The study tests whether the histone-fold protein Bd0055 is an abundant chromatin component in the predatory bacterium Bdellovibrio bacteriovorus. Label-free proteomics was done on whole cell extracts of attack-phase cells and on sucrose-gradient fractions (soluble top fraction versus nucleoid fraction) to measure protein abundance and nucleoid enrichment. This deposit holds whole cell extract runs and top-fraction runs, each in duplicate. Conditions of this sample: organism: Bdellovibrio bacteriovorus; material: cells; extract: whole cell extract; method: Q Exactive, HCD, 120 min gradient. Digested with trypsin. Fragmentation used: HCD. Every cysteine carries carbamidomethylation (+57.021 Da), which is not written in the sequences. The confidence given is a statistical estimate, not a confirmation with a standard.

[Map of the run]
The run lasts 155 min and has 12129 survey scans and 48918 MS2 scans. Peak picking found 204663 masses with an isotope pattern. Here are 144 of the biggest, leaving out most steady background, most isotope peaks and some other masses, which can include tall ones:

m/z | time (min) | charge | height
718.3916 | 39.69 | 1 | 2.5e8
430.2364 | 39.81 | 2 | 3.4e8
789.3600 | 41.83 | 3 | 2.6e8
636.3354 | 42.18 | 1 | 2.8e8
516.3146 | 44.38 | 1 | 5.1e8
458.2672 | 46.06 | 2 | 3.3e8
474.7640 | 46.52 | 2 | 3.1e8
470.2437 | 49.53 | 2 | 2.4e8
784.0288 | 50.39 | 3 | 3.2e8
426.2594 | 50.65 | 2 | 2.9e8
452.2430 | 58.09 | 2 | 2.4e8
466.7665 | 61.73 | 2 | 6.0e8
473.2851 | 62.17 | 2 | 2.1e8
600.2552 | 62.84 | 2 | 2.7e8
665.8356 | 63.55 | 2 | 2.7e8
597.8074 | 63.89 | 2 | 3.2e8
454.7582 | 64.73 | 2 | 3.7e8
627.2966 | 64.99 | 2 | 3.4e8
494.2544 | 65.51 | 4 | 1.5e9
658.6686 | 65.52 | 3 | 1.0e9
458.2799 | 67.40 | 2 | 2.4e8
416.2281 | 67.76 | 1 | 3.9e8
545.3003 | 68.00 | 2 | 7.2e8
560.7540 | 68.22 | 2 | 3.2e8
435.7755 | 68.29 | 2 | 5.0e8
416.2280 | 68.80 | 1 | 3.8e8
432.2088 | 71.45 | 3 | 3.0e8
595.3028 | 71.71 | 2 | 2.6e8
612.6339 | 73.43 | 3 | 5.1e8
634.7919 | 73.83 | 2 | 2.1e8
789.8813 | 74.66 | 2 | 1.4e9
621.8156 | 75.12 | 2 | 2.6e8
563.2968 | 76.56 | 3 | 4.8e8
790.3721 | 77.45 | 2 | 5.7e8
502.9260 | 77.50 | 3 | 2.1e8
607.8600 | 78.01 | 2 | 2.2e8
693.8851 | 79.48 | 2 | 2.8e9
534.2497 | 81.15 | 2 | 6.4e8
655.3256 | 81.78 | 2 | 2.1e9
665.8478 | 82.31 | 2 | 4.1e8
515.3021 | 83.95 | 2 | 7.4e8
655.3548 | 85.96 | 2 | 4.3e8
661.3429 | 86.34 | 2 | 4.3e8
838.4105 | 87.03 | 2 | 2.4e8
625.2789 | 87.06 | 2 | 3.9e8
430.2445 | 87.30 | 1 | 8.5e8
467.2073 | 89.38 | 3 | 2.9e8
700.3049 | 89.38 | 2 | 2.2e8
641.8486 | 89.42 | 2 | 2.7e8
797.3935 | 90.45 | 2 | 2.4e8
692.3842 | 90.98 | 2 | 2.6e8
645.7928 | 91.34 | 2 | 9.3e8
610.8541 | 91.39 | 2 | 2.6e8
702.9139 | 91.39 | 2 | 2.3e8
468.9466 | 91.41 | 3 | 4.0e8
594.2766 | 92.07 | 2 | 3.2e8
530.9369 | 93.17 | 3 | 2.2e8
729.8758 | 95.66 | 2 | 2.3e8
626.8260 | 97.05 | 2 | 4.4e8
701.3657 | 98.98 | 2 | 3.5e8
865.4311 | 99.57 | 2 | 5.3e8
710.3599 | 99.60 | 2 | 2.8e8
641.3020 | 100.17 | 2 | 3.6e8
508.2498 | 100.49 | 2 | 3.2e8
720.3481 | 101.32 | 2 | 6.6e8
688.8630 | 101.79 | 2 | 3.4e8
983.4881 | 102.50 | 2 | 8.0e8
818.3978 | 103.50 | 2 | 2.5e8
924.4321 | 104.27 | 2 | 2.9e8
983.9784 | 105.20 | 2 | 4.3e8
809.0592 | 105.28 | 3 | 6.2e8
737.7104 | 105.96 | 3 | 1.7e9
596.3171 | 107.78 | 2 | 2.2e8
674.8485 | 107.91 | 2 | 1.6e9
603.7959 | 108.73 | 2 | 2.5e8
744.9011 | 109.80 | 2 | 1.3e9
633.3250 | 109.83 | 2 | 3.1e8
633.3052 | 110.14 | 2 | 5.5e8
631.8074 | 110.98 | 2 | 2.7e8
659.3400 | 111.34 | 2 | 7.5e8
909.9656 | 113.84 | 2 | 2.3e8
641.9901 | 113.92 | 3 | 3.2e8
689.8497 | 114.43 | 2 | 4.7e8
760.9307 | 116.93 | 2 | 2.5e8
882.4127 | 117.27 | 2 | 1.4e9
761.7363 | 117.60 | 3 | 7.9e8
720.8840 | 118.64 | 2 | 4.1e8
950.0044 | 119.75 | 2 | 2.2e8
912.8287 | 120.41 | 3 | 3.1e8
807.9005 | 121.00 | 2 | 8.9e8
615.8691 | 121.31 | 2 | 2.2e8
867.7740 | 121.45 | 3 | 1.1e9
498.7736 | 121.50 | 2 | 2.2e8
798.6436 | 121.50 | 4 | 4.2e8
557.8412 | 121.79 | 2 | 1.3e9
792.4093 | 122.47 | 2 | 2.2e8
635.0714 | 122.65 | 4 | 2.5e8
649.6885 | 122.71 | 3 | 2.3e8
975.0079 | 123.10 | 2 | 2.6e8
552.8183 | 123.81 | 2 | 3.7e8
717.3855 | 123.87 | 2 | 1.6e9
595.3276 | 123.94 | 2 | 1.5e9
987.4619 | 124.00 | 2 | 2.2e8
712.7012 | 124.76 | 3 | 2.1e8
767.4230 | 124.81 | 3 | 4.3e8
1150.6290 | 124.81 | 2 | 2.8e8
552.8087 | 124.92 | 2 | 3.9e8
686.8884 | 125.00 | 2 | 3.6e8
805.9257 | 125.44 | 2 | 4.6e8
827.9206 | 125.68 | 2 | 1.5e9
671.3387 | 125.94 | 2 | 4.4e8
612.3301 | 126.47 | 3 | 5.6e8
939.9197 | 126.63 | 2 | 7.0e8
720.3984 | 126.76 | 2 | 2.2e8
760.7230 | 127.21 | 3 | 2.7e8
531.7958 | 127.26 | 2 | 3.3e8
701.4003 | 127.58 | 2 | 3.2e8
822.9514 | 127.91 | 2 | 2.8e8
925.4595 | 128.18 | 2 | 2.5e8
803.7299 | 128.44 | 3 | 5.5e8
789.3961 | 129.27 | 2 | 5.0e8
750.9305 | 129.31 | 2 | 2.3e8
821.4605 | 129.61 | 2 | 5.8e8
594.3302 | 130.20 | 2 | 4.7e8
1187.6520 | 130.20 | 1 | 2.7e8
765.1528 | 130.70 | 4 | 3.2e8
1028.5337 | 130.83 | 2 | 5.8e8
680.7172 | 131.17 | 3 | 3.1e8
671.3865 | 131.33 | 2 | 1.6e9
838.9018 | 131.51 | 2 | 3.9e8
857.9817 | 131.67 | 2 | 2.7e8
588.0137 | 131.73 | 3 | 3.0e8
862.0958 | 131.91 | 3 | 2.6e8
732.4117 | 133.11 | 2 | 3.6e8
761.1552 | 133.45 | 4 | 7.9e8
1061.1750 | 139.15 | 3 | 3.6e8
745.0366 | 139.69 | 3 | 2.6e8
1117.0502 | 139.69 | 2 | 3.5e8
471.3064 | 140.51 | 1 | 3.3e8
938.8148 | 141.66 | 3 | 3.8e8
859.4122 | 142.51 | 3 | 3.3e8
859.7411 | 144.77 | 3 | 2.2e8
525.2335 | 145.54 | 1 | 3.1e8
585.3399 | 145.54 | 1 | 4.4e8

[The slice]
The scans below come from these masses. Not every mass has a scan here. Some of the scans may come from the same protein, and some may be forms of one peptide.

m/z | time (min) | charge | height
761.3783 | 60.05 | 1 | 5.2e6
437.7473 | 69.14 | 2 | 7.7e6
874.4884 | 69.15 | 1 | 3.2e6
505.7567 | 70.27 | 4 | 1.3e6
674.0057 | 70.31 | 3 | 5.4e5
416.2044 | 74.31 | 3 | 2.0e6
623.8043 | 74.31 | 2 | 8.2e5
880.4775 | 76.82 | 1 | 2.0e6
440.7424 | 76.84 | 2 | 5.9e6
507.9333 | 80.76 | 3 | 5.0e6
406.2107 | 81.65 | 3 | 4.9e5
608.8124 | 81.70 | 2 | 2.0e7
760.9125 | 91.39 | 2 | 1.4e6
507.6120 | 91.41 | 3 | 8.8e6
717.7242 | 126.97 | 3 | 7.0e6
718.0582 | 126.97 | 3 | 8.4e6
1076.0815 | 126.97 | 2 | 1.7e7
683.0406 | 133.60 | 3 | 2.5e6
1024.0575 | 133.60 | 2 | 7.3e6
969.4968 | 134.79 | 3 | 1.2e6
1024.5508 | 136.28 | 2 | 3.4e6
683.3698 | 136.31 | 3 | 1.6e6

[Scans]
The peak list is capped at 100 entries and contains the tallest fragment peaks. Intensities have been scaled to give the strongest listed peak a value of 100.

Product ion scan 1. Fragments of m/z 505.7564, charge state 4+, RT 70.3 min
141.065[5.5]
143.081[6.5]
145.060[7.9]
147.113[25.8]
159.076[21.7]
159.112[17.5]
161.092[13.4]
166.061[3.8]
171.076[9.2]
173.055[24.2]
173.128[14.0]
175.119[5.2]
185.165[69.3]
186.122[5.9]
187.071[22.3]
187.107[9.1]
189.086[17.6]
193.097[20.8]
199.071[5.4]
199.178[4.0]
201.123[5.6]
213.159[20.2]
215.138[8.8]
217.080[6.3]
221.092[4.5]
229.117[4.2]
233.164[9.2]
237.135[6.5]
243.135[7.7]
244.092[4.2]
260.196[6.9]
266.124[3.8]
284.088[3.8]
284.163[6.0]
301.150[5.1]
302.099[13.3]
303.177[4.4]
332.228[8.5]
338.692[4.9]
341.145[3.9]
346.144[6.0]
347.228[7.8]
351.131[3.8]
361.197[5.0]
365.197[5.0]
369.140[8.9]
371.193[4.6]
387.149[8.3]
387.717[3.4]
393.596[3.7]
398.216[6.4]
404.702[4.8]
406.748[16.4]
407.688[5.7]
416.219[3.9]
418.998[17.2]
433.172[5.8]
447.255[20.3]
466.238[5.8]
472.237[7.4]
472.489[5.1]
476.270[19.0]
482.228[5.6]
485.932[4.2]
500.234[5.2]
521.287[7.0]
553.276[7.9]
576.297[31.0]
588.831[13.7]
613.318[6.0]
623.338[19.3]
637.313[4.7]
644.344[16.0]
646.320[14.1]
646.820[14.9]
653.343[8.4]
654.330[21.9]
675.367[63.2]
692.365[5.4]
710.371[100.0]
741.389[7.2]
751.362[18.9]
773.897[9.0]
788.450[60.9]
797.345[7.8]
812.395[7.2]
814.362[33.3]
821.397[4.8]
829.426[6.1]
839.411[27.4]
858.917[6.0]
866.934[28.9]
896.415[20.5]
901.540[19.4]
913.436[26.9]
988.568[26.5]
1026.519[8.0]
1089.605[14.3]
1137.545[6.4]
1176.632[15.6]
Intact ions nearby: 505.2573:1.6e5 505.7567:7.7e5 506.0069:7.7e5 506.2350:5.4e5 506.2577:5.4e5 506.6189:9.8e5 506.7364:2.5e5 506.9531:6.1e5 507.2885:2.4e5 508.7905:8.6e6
Leading candidate: VSTGEGVVHQIVCGAQNHK (confidence 0.99)
Protein: Phenylalanine--tRNA ligase beta subunit (pheT, Q6MMJ1)
Ions assigned: 147.113 (y1); 398.216 (y3); 654.330 (y6); 814.362 (y7); 407.688 (y7^2+); 913.436 (y8); 1026.519 (y9); 646.320 (y11^2+); 773.897 (y14^2+); 866.934 (y16^2+); 187.107 (b2); 637.313 (y6-NH3); 797.345 (y7-NH3); 896.415 (y8-NH3); 1137.545 (y10-NH3); 829.426 (y15-H2O^2+); 159.112 (a2); 646.820 (y11^2+ 13C)

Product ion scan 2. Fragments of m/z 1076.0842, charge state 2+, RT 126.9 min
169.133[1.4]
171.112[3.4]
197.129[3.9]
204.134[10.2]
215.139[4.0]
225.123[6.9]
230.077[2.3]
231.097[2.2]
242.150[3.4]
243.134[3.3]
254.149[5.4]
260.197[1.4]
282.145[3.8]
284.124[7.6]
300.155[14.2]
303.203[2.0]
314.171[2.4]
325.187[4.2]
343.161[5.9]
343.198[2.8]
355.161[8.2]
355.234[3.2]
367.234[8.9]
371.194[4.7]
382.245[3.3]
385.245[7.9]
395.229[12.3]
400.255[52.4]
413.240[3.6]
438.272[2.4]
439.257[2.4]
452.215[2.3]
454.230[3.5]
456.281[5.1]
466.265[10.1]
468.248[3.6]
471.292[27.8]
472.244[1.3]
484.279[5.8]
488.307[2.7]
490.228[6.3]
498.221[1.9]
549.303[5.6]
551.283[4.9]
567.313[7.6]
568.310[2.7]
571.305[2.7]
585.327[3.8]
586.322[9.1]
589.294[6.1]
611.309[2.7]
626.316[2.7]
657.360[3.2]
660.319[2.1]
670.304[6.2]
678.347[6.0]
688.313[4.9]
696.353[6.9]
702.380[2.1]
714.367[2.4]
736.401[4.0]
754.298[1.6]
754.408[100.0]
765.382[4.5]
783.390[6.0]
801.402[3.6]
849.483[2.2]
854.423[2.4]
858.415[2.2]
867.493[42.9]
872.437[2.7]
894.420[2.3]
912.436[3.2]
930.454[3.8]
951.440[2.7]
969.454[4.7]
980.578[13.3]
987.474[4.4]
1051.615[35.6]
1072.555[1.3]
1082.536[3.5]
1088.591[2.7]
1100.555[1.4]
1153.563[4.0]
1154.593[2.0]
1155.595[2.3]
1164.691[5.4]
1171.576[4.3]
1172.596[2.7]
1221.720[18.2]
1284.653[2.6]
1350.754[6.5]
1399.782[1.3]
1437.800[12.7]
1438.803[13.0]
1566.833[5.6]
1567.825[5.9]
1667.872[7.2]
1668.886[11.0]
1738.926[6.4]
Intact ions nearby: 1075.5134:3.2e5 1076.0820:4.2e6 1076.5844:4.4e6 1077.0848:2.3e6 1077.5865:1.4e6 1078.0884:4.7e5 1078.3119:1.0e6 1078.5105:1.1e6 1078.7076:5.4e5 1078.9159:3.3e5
Leading candidate: ELGLATESEGIAILPADAPVGK (confidence 0.99)
Protein: Phenylalanine--tRNA ligase beta subunit (pheT, Q6MMJ1)
Ions assigned: 204.134 (y2); 303.203 (y3); 400.255 (y4); 471.292 (y5); 586.322 (y6); 657.360 (y7); 754.408 (y8); 867.493 (y9); 980.578 (y10); 1051.615 (y11); 1164.691 (y12); 1221.720 (y13); 1350.754 (y14); 1437.800 (y15); 1566.833 (y16); 1667.872 (y17); 1738.926 (y18); 243.134 (b2); 300.155 (b3); 413.240 (b4); 484.279 (b5); 585.327 (b6); 714.367 (b7); 801.402 (b8); 930.454 (b9); 987.474 (b10); 1100.555 (b11); 1171.576 (b12); 1284.653 (b13); 382.245 (y4-H2O); 568.310 (y6-H2O); 736.401 (y8-H2O); 849.483 (y9-H2O); 225.123 (b2-H2O); 282.145 (b3-H2O); 395.229 (b4-H2O); 466.265 (b5-H2O); 567.313 (b6-H2O); 696.353 (b7-H2O); 783.390 (b8-H2O); 912.436 (b9-H2O); 969.454 (b10-H2O); 1082.536 (b11-H2O); 1153.563 (b12-H2O); 215.139 (a2); 385.245 (a4); 456.281 (a5); 1072.555 (a11); 169.133 (int(PV-CO)); 171.112 (int(LG)); 197.129 (int(PV)); 231.097 (int(TE)); 242.150 (int(GLA)); 254.149 (int(PVG)); 284.124 (int(PAD)); 325.187 (int(APVG)); 343.198 (int(GLAT)); 355.161 (int(PADA)); 355.234 (int(LGLA)); 371.194 (int(EGIA)); 452.215 (int(PADAP)); 551.283 (int(PADAPV)); 1438.803 (y15 13C); 1567.825 (y16 13C); 1668.886 (y17 13C)

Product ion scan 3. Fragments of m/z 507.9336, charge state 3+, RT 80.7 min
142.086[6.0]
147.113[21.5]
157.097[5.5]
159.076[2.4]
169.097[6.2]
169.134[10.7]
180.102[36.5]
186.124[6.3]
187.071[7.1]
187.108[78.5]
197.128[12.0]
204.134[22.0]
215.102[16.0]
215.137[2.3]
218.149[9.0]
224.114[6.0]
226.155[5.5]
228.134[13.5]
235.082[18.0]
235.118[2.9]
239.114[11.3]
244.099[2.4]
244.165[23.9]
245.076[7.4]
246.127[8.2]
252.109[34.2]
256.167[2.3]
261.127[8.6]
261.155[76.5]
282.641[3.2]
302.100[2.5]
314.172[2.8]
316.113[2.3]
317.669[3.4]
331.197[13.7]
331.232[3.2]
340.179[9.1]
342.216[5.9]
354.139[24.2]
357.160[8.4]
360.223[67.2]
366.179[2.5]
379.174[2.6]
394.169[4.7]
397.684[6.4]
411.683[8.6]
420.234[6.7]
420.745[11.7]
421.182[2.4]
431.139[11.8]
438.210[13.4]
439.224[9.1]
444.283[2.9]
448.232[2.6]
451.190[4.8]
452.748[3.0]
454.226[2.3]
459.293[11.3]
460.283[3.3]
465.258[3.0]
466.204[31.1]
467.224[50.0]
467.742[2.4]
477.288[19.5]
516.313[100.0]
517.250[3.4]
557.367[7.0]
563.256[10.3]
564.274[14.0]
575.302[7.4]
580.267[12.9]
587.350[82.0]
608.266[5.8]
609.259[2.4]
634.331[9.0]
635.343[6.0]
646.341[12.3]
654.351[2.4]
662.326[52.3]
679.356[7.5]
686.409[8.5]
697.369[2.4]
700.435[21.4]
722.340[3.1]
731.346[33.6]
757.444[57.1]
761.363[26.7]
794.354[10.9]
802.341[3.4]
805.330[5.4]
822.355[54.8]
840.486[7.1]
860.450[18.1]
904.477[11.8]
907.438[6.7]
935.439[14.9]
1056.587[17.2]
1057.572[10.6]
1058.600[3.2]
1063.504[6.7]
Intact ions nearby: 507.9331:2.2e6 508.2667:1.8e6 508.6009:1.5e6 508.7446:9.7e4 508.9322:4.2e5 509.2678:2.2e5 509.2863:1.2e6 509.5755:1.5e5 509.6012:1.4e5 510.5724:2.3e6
Leading candidate: DVNHPVCLAGVVGGK (confidence 0.99)
Protein: Phenylalanine--tRNA ligase beta subunit (pheT, Q6MMJ1)
Ions assigned: 147.113 (y1); 204.134 (y2); 261.155 (y3); 360.223 (y4); 459.293 (y5); 516.313 (y6); 587.350 (y7); 700.435 (y8); 1056.587 (y11); 654.351 (y13^2+); 215.102 (b2); 466.204 (b4); 563.256 (b5); 662.326 (b6); 822.355 (b7); 411.683 (b7^2+); 935.439 (b8); 1063.504 (b10); 186.124 (y2-H2O); 342.216 (y4-H2O); 805.330 (b7-NH3); 187.108 (a2); 438.210 (a4); 634.331 (a6); 907.438 (a8); 157.097 (int(GV)); 169.134 (int(PV-CO)); 197.128 (int(PV)); 224.114 (int(NH-CO)); 228.134 (int(AGV)); 235.118 (int(HP)); 252.109 (int(NH)); 256.167 (int(GVV)); 357.160 (int(PVC)); 448.232 (int(VNHP))

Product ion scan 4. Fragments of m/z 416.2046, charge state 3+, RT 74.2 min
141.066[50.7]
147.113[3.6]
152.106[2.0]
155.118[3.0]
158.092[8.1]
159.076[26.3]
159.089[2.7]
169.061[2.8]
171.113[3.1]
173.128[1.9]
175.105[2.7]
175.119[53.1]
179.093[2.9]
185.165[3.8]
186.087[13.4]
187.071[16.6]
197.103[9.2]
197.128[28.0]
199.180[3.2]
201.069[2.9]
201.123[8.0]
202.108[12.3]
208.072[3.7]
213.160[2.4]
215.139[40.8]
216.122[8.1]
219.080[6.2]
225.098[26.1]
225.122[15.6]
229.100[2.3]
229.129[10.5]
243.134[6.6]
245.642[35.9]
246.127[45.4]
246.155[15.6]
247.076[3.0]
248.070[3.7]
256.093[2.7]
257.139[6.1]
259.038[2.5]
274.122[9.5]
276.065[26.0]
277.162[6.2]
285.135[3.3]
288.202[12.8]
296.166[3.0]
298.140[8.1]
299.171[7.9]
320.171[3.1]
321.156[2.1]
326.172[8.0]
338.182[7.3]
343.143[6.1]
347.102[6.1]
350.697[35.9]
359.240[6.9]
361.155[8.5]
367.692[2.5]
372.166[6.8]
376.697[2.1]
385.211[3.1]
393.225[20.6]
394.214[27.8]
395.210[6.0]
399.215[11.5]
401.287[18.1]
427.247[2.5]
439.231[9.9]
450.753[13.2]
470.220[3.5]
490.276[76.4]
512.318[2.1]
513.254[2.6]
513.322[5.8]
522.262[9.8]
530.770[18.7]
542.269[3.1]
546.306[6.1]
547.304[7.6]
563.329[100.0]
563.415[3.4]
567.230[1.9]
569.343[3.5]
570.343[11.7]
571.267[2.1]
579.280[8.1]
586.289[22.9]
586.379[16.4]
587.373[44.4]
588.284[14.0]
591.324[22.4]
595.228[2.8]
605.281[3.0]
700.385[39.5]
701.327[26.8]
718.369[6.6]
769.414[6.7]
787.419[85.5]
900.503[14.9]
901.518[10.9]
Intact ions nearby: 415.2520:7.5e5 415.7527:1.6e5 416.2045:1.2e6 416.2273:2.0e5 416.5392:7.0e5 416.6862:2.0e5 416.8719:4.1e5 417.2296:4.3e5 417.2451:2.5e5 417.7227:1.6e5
Leading candidate: ADCLSHFGLAR (confidence 0.99)
Protein: Phenylalanine--tRNA ligase beta subunit (pheT, Q6MMJ1)
Ions assigned: 175.119 (y1); 246.155 (y2); 359.240 (y3); 563.329 (y5); 700.385 (y6); 350.697 (y6^2+); 787.419 (y7); 394.214 (y7^2+); 900.503 (y8); 450.753 (y8^2+); 530.770 (y9^2+); 588.284 (y10^2+); 187.071 (b2); 347.102 (b3); 158.092 (y1-NH3); 229.129 (y2-NH3); 546.306 (y5-NH3); 769.414 (y7-H2O); 385.211 (y7-H2O^2+); 522.262 (y9-NH3^2+); 579.280 (y10-H2O^2+); 169.061 (b2-H2O); 159.076 (a2); 320.171 (int(LSH-H2O)); 338.182 (int(LSH)); 343.143 (int(CLS-H2O)); 361.155 (int(CLS)); 372.166 (int(SHF))

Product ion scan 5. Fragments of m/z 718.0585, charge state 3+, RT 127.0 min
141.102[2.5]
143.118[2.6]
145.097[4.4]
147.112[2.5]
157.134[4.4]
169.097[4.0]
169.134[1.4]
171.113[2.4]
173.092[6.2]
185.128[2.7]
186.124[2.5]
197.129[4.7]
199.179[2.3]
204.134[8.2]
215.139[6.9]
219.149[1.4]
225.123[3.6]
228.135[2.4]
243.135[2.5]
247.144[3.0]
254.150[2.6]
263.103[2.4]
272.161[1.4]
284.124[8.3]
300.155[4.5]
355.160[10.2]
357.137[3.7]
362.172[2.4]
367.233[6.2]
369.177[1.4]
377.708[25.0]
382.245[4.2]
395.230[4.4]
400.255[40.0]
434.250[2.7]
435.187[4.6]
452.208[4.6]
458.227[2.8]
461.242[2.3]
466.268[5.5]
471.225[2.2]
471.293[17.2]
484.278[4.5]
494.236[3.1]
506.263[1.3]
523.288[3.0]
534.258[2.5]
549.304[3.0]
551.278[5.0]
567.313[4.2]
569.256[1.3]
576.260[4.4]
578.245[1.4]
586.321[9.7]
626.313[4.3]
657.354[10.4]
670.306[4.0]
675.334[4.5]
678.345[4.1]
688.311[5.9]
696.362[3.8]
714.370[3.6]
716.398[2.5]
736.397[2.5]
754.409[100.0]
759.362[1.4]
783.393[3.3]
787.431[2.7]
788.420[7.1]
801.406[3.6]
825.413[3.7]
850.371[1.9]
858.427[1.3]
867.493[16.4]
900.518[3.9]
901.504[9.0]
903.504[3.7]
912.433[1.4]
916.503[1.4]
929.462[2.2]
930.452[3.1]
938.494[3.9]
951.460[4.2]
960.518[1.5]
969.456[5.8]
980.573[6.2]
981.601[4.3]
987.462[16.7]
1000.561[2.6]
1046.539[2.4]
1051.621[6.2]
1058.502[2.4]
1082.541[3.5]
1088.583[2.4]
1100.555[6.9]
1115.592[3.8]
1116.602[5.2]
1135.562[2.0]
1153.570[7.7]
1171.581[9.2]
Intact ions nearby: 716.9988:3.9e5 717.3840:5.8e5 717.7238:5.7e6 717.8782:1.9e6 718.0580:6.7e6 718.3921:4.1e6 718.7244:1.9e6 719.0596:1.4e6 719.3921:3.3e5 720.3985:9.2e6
Leading candidate: ELGLATESEGIAILPADAPVGK isolated at M+1 (confidence 0.99)
Protein: Phenylalanine--tRNA ligase beta subunit (pheT, Q6MMJ1)
Ions assigned: 147.112 (y1); 204.134 (y2); 400.255 (y4); 471.293 (y5); 586.321 (y6); 657.354 (y7); 754.409 (y8); 377.708 (y8^2+); 867.493 (y9); 434.250 (y9^2+); 980.573 (y10); 1051.621 (y11); 243.135 (b2); 300.155 (b3); 484.278 (b5); 714.370 (b7); 801.406 (b8); 930.452 (b9); 987.462 (b10); 1100.555 (b11); 1171.581 (b12); 186.124 (y2-H2O); 382.245 (y4-H2O); 736.397 (y8-H2O); 225.123 (b2-H2O); 395.230 (b4-H2O); 466.268 (b5-H2O); 567.313 (b6-H2O); 696.362 (b7-H2O); 783.393 (b8-H2O); 912.433 (b9-H2O); 969.456 (b10-H2O); 1082.541 (b11-H2O); 1153.570 (b12-H2O); 215.139 (a2); 272.161 (a3); 141.102 (int(PA-CO)); 143.118 (int(LG-CO)); 145.097 (int(AT-CO)); 157.134 (int(LA-CO)); 169.097 (int(PA)); 169.134 (int(PV-CO)); 171.113 (int(LG)); 173.092 (int(AT)); 185.128 (int(LA)); 197.129 (int(PV)); 254.150 (int(PVG)); 284.124 (int(PAD)); 355.160 (int(PADA)); 551.278 (int(PADAPV))

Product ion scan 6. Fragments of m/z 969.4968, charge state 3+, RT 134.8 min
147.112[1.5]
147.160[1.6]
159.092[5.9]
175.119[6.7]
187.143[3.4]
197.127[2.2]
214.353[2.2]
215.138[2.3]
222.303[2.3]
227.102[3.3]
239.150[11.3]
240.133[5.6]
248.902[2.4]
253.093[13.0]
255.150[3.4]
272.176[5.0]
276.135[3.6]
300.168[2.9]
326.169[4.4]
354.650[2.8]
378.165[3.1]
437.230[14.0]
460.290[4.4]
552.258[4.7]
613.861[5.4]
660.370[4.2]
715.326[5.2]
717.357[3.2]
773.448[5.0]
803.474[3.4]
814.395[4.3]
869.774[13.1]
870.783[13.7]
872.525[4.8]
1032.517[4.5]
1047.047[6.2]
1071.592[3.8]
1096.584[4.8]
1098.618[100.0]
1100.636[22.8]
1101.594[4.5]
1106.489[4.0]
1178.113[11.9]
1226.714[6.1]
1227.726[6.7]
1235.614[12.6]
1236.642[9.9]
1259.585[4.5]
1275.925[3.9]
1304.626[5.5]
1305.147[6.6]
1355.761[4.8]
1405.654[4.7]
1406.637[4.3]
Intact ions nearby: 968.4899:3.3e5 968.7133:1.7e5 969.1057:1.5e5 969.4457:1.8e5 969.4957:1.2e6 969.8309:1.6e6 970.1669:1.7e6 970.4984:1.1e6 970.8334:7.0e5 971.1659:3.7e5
Leading candidate: WLHDYVDVTEFFQKPEVLAEALTR (confidence 0.99)
Protein: Phenylalanine--tRNA ligase beta subunit (pheT, Q6MMJ1)
Ions assigned: 175.119 (y1); 460.290 (y4); 660.370 (y6); 773.448 (y7); 872.525 (y8); 1098.618 (y10); 1226.714 (y11); 613.861 (y11^2+); 1047.047 (y18^2+); 1096.584 (y19^2+); 1178.113 (y20^2+); 1235.614 (y21^2+); 869.774 (y22^3+); 300.168 (b2); 437.230 (b3); 552.258 (b4); 715.326 (b5); 814.395 (b6); 1405.654 (b11); 272.176 (a2); 187.143 (int(LT-CO)); 215.138 (int(LT)); 227.102 (int(PE)); 253.093 (int(HD)); 276.135 (int(FQ)); 326.169 (int(PEV)); 378.165 (int(DYV)); 159.092 (Imm-W); 1227.726 (y11 13C)

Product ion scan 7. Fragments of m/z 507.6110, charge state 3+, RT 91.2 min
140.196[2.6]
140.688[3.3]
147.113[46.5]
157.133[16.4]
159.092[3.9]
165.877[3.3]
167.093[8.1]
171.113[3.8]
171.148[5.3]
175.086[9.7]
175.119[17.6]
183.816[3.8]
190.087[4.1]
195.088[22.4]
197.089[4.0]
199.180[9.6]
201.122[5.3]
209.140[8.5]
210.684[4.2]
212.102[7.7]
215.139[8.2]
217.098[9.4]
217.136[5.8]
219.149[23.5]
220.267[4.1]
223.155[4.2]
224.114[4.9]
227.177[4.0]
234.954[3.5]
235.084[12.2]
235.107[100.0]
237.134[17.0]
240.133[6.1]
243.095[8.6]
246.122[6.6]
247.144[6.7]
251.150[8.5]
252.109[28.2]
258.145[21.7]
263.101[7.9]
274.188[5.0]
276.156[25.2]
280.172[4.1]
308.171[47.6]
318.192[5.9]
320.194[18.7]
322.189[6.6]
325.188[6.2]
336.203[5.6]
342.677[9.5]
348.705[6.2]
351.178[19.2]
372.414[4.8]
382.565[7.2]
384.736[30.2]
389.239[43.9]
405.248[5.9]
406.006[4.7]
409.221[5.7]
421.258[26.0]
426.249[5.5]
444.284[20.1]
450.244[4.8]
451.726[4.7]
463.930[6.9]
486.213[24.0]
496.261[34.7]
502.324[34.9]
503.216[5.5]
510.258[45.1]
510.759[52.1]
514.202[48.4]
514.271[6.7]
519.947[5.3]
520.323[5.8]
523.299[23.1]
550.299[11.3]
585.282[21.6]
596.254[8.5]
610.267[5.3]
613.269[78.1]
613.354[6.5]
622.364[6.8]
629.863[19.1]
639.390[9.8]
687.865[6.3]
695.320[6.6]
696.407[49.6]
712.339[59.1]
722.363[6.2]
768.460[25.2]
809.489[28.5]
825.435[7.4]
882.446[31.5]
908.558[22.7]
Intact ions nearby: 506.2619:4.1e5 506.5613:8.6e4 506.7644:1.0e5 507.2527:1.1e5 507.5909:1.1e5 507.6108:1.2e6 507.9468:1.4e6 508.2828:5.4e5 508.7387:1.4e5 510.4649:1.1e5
Leading candidate: DFNHVVIGHILEK (confidence 0.99)
Protein: Phenylalanine--tRNA ligase beta subunit (pheT, Q6MMJ1)
Ions assigned: 147.113 (y1); 276.156 (y2); 389.239 (y3); 502.324 (y4); 639.390 (y5); 320.194 (y5^2+); 696.407 (y6); 348.705 (y6^2+); 809.489 (y7); 405.248 (y7^2+); 908.558 (y8); 629.863 (y11^2+); 263.101 (b2); 514.202 (b4); 613.269 (b5); 712.339 (b6); 825.435 (b7); 882.446 (b8); 510.258 (b9^2+); 687.865 (b12^2+); 258.145 (y2-H2O); 622.364 (y5-NH3); 596.254 (b5-NH3); 695.320 (b6-NH3); 235.107 (a2); 486.213 (a4); 585.282 (a5); 167.093 (int(GH-CO)); 171.113 (int(IG)); 195.088 (int(GH)); 199.180 (int(IL-CO)); 209.140 (int(HV-CO)); 223.155 (int(HI-CO)); 224.114 (int(NH-CO)); 227.177 (int(IL)); 237.134 (int(HV)); 251.150 (int(HI)); 252.109 (int(NH)); 308.171 (int(IGH)); 336.203 (int(HVV)); 351.178 (int(NHV)); 421.258 (int(IGHI)); 450.244 (int(NHVV)); 510.759 (b9^2+ 13C)

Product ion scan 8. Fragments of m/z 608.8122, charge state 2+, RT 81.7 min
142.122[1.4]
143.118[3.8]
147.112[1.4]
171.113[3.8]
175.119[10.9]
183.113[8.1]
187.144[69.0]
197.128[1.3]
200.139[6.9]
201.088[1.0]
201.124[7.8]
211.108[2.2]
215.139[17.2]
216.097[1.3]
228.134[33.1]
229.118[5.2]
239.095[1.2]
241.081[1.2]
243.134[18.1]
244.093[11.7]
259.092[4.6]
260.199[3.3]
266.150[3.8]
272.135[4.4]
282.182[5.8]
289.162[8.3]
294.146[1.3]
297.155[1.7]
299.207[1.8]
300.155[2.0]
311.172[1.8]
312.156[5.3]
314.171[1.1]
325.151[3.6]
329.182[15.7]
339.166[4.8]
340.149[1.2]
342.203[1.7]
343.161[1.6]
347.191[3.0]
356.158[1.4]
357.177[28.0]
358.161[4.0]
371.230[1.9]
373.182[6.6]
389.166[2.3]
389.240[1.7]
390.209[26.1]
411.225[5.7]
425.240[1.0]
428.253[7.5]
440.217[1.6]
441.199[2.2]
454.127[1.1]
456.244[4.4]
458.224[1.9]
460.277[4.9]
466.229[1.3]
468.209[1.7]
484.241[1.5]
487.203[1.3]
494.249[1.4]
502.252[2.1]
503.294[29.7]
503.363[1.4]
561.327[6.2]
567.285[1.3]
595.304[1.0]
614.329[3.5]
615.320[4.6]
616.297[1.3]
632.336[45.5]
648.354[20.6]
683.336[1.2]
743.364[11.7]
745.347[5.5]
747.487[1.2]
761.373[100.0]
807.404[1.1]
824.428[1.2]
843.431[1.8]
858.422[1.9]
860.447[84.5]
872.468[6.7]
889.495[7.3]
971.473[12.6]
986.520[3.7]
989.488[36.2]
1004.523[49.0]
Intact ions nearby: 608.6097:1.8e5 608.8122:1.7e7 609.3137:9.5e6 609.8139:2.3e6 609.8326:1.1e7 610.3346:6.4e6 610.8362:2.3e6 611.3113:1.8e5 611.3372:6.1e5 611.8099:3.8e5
Leading candidate: GGLEVEEITNR (confidence 0.99)
Protein: Phenylalanine--tRNA ligase beta subunit (pheT, Q6MMJ1)
Ions assigned: 175.119 (y1); 289.162 (y2); 390.209 (y3); 503.294 (y4); 632.336 (y5); 761.373 (y6); 860.447 (y7); 989.488 (y8); 228.134 (b3); 357.177 (b4); 456.244 (b5); 272.135 (y2-NH3); 373.182 (y3-NH3); 614.329 (y5-H2O); 743.364 (y6-H2O); 971.473 (y8-H2O); 339.166 (b4-H2O); 200.139 (a3); 329.182 (a4); 428.253 (a5); 143.118 (int(GL-CO)); 171.113 (int(GL)); 187.144 (int(IT-CO)); 197.128 (int(IT-H2O)); 201.124 (int(EV-CO)); 211.108 (int(EV-H2O)); 215.139 (int(IT)); 216.097 (int(TN)); 229.118 (int(EV)); 241.081 (int(EE-H2O)); 243.134 (int(LE)); 259.092 (int(EE)); 300.155 (int(GLE)); 340.149 (int(EVE-H2O)); 342.203 (int(LEV)); 358.161 (int(EVE)); 458.224 (int(EITN)); 487.203 (int(EVEE))

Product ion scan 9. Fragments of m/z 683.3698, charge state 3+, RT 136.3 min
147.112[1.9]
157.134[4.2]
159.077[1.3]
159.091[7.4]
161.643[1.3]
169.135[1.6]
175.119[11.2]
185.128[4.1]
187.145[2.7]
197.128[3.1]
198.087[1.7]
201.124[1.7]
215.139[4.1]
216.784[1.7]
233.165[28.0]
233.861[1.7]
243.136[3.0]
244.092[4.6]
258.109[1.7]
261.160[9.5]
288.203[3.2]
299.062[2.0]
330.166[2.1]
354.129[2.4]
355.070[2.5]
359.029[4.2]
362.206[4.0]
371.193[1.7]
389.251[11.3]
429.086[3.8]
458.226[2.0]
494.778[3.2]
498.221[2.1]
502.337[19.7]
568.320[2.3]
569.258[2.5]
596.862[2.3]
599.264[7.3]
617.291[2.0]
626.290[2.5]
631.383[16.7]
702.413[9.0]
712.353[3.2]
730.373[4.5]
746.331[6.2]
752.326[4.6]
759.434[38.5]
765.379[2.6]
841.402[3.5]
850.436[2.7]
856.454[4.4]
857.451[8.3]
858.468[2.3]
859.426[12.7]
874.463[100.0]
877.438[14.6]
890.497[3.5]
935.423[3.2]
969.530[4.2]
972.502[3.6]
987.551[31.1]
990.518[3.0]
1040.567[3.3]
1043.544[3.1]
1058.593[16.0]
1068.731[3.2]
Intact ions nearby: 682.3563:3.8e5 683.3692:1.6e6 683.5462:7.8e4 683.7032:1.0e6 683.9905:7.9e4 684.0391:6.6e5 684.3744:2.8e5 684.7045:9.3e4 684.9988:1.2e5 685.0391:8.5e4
Leading candidate: FITLDGTEIALN(deam)GAELTIR (confidence 0.99)
Protein: Phenylalanine--tRNA ligase beta subunit (pheT, Q6MMJ1)
Ions assigned: 175.119 (y1); 288.203 (y2); 389.251 (y3); 502.337 (y4); 631.383 (y5); 702.413 (y6); 759.434 (y7); 874.463 (y8); 987.551 (y9); 1058.593 (y10); 261.160 (b2); 362.206 (b3); 877.438 (b8); 990.518 (b9); 856.454 (y8-H2O); 857.451 (y8-NH3); 969.530 (y9-H2O); 1040.567 (y10-H2O); 730.373 (b7-H2O); 859.426 (b8-H2O); 972.502 (b9-H2O); 1043.544 (b10-H2O); 233.165 (a2); 157.134 (int(IA-CO)); 159.077 (int(GT)); 185.128 (int(IA)); 187.145 (int(IT-CO)); 197.128 (int(IT-H2O)); 215.139 (int(IT)); 243.136 (int(EI)); 244.092 (int(N(deam)GA)); 258.109 (int(GAE)); 330.166 (int(TLD)); 371.193 (int(GAEL))

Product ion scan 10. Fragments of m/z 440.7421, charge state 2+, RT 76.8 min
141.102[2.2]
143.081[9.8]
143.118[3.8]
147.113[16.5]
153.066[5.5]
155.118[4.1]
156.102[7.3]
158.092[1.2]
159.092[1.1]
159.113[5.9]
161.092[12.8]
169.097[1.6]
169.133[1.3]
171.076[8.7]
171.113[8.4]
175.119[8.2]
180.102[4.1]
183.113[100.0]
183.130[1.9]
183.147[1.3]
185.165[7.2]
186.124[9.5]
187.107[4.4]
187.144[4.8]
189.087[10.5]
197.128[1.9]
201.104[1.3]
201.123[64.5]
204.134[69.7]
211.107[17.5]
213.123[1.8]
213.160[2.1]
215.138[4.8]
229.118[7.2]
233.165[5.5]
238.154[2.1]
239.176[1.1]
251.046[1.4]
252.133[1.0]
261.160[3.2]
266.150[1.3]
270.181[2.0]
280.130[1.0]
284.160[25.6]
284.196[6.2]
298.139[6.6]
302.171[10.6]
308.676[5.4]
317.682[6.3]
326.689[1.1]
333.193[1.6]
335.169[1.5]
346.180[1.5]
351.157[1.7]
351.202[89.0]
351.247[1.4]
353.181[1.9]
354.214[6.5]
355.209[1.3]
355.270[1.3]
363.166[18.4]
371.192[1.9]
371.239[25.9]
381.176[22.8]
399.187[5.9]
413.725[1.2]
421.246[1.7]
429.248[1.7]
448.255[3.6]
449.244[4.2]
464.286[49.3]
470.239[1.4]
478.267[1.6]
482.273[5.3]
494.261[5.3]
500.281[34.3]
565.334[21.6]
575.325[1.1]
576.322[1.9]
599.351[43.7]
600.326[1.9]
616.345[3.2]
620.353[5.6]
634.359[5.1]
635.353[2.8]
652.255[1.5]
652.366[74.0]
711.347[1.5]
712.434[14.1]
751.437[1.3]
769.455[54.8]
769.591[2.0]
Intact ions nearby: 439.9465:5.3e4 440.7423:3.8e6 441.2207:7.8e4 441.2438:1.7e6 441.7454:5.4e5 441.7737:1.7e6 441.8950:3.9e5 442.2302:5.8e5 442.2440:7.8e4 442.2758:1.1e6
Leading candidate: EVSTLFGK (confidence 0.99)
Protein: Phenylalanine--tRNA ligase beta subunit (pheT, Q6MMJ1)
Ions assigned: 147.113 (y1); 204.134 (y2); 351.202 (y3); 464.286 (y4); 565.334 (y5); 652.366 (y6); 326.689 (y6^2+); 751.437 (y7); 229.118 (b2); 186.124 (y2-H2O); 187.107 (y2-NH3); 333.193 (y3-H2O); 634.359 (y6-H2O); 317.682 (y6-H2O^2+); 211.107 (b2-H2O); 298.139 (b3-H2O); 399.187 (b4-H2O); 201.123 (a2); 161.092 (int(ST-CO)); 171.076 (int(ST-H2O)); 187.144 (int(TL-CO)); 189.087 (int(ST)); 197.128 (int(TL-H2O)); 215.138 (int(TL)); 233.165 (int(LF-CO)); 261.160 (int(LF)); 284.160 (int(STL-H2O)); 302.171 (int(STL))

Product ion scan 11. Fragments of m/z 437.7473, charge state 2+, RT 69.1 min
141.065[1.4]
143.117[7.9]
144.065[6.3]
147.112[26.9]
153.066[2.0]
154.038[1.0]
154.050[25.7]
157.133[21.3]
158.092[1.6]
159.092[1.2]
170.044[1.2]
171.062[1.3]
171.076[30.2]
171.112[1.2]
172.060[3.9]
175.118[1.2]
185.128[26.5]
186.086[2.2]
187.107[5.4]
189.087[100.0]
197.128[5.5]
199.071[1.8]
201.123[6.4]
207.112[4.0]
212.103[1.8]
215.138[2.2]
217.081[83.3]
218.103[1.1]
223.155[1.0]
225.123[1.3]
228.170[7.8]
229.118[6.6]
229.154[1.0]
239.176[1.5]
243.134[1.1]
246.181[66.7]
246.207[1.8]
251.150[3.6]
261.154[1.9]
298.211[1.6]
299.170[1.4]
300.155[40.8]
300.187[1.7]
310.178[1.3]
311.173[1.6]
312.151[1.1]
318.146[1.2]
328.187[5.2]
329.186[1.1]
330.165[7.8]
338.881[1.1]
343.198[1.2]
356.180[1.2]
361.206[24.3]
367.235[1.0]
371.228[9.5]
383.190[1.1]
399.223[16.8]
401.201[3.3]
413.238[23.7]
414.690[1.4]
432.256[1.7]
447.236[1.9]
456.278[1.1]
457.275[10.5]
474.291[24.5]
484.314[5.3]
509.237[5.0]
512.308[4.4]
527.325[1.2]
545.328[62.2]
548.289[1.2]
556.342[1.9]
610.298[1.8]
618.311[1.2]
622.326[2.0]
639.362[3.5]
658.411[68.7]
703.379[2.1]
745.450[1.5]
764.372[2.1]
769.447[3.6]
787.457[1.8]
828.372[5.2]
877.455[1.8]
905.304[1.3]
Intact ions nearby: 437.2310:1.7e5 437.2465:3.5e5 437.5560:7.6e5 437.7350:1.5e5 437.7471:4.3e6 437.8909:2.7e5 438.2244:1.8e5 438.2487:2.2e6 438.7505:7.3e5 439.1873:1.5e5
Leading candidate: SEIALDVK (confidence 0.99)
Protein: Phenylalanine--tRNA ligase beta subunit (pheT, Q6MMJ1)
Ions assigned: 147.112 (y1); 246.181 (y2); 361.206 (y3); 474.291 (y4); 545.328 (y5); 658.411 (y6); 787.457 (y7); 217.081 (b2); 330.165 (b3); 401.201 (b4); 228.170 (y2-H2O); 229.154 (y2-NH3); 343.198 (y3-H2O); 456.278 (y4-H2O); 769.447 (y7-H2O); 199.071 (b2-H2O); 312.151 (b3-H2O); 383.190 (b4-H2O); 189.087 (a2); 157.133 (int(IA-CO)); 185.128 (int(IA)); 201.123 (int(LD-CO)); 215.138 (int(EI-CO)); 225.123 (int(EI-H2O)); 229.118 (int(LD)); 243.134 (int(EI)); 298.211 (int(IAL)); 300.155 (int(ALD)); 328.187 (int(LDV)); 399.223 (int(ALDV)); 413.238 (int(IALD))

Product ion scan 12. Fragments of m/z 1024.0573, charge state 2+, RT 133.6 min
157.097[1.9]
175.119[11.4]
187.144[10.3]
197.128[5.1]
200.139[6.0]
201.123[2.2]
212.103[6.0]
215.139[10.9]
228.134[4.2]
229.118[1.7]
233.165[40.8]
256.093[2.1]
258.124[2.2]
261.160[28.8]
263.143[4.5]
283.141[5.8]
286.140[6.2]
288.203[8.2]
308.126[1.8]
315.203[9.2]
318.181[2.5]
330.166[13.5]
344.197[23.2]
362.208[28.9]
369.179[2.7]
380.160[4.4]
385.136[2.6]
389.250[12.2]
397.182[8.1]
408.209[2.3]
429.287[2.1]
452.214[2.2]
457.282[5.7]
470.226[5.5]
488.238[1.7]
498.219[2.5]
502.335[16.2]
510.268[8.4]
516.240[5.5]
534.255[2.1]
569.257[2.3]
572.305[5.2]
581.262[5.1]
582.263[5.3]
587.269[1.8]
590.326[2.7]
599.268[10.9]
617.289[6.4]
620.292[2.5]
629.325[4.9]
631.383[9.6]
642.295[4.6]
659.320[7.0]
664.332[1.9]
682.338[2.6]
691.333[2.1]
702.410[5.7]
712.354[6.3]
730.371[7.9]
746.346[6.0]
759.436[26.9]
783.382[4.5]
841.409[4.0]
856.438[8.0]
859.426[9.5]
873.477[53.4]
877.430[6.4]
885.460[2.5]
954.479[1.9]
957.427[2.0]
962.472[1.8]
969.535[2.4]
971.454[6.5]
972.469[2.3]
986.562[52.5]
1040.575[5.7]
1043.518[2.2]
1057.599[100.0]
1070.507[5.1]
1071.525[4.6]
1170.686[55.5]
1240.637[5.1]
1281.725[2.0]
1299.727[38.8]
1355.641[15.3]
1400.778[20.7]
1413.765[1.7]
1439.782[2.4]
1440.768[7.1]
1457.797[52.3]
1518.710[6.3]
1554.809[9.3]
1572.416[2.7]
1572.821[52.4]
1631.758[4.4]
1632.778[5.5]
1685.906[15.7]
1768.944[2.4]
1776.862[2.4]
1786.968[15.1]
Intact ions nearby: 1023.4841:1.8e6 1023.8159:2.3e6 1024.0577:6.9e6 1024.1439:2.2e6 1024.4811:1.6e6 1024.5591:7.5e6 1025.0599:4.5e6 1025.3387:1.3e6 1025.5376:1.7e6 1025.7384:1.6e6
Against scan 9, the neutral mass is about 0.99 Da lighter. Recurring here: that scan's b8, y1, y2, y3, y4, y5, y6 and y7. Shifted by that mass: that scan's y8 to 873.477, y9 to 986.562, y10 to 1057.599.
Leading candidate: FITLDGTEIALNGAELTIR (confidence 0.99)
Protein: Phenylalanine--tRNA ligase beta subunit (pheT, Q6MMJ1)
Ions assigned: 175.119 (y1); 288.203 (y2); 389.250 (y3); 502.335 (y4); 631.383 (y5); 702.410 (y6); 759.436 (y7); 873.477 (y8); 986.562 (y9); 1057.599 (y10); 1170.686 (y11); 1299.727 (y12); 1400.778 (y13); 1457.797 (y14); 1572.821 (y15); 1685.906 (y16); 1786.968 (y17); 261.160 (b2); 362.208 (b3); 877.430 (b8); 969.535 (y9-NH3); 1040.575 (y10-NH3); 1281.725 (y12-H2O); 1439.782 (y14-H2O); 1440.768 (y14-NH3); 1554.809 (y15-H2O); 1768.944 (y17-H2O); 885.460 (y17-NH3^2+); 344.197 (b3-H2O); 457.282 (b4-H2O); 572.305 (b5-H2O); 629.325 (b6-H2O); 730.371 (b7-H2O); 859.426 (b8-H2O); 233.165 (a2); 187.144 (int(IT-CO)); 197.128 (int(IT-H2O)); 200.139 (int(LN-CO)); 201.123 (int(LD-CO)); 215.139 (int(IT)); 228.134 (int(LN)); 229.118 (int(LD)); 286.140 (int(LDG)); 330.166 (int(TLD))

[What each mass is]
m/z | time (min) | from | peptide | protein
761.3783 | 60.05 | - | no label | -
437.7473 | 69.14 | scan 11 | SEIALDVK | pheT
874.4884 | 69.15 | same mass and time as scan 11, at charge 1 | SEIALDVK | pheT
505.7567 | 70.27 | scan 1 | VSTGEGVVHQIVCGAQNHK | pheT
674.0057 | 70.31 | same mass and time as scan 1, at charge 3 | VSTGEGVVHQIVCGAQNHK | pheT
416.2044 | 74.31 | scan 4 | ADCLSHFGLAR | pheT
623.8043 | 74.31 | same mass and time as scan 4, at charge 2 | ADCLSHFGLAR | pheT
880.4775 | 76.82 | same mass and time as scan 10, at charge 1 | EVSTLFGK | pheT
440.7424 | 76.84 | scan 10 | EVSTLFGK | pheT
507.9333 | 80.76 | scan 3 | DVNHPVCLAGVVGGK | pheT
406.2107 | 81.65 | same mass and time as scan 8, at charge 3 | GGLEVEEITNR | pheT
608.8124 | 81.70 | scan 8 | GGLEVEEITNR | pheT
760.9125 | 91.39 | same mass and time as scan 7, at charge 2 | DFNHVVIGHILEK | pheT
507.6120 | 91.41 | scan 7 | DFNHVVIGHILEK | pheT
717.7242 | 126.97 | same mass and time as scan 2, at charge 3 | ELGLATESEGIAILPADAPVGK | pheT
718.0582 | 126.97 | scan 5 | ELGLATESEGIAILPADAPVGK isolated at M+1 | pheT
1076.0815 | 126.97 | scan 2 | ELGLATESEGIAILPADAPVGK | pheT
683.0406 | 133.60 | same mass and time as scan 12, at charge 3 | FITLDGTEIALNGAELTIR | pheT
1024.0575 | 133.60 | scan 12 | FITLDGTEIALNGAELTIR | pheT
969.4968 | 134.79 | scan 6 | WLHDYVDVTEFFQKPEVLAEALTR | pheT
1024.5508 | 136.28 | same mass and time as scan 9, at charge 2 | FITLDGTEIALN(deam)GAELTIR | pheT
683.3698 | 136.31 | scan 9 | FITLDGTEIALN(deam)GAELTIR | pheT

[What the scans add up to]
- Scans 1, 2, 3, 4, 5, 6, 7, 8, 9, 10, 11 and 12: 10 peptides of Phenylalanine--tRNA ligase beta subunit (pheT, Q6MMJ1). These scans cover residues 7-41, 44-56, 70-88, 127-148, 170-188, 206-213 and 292-325 of its 813 residues.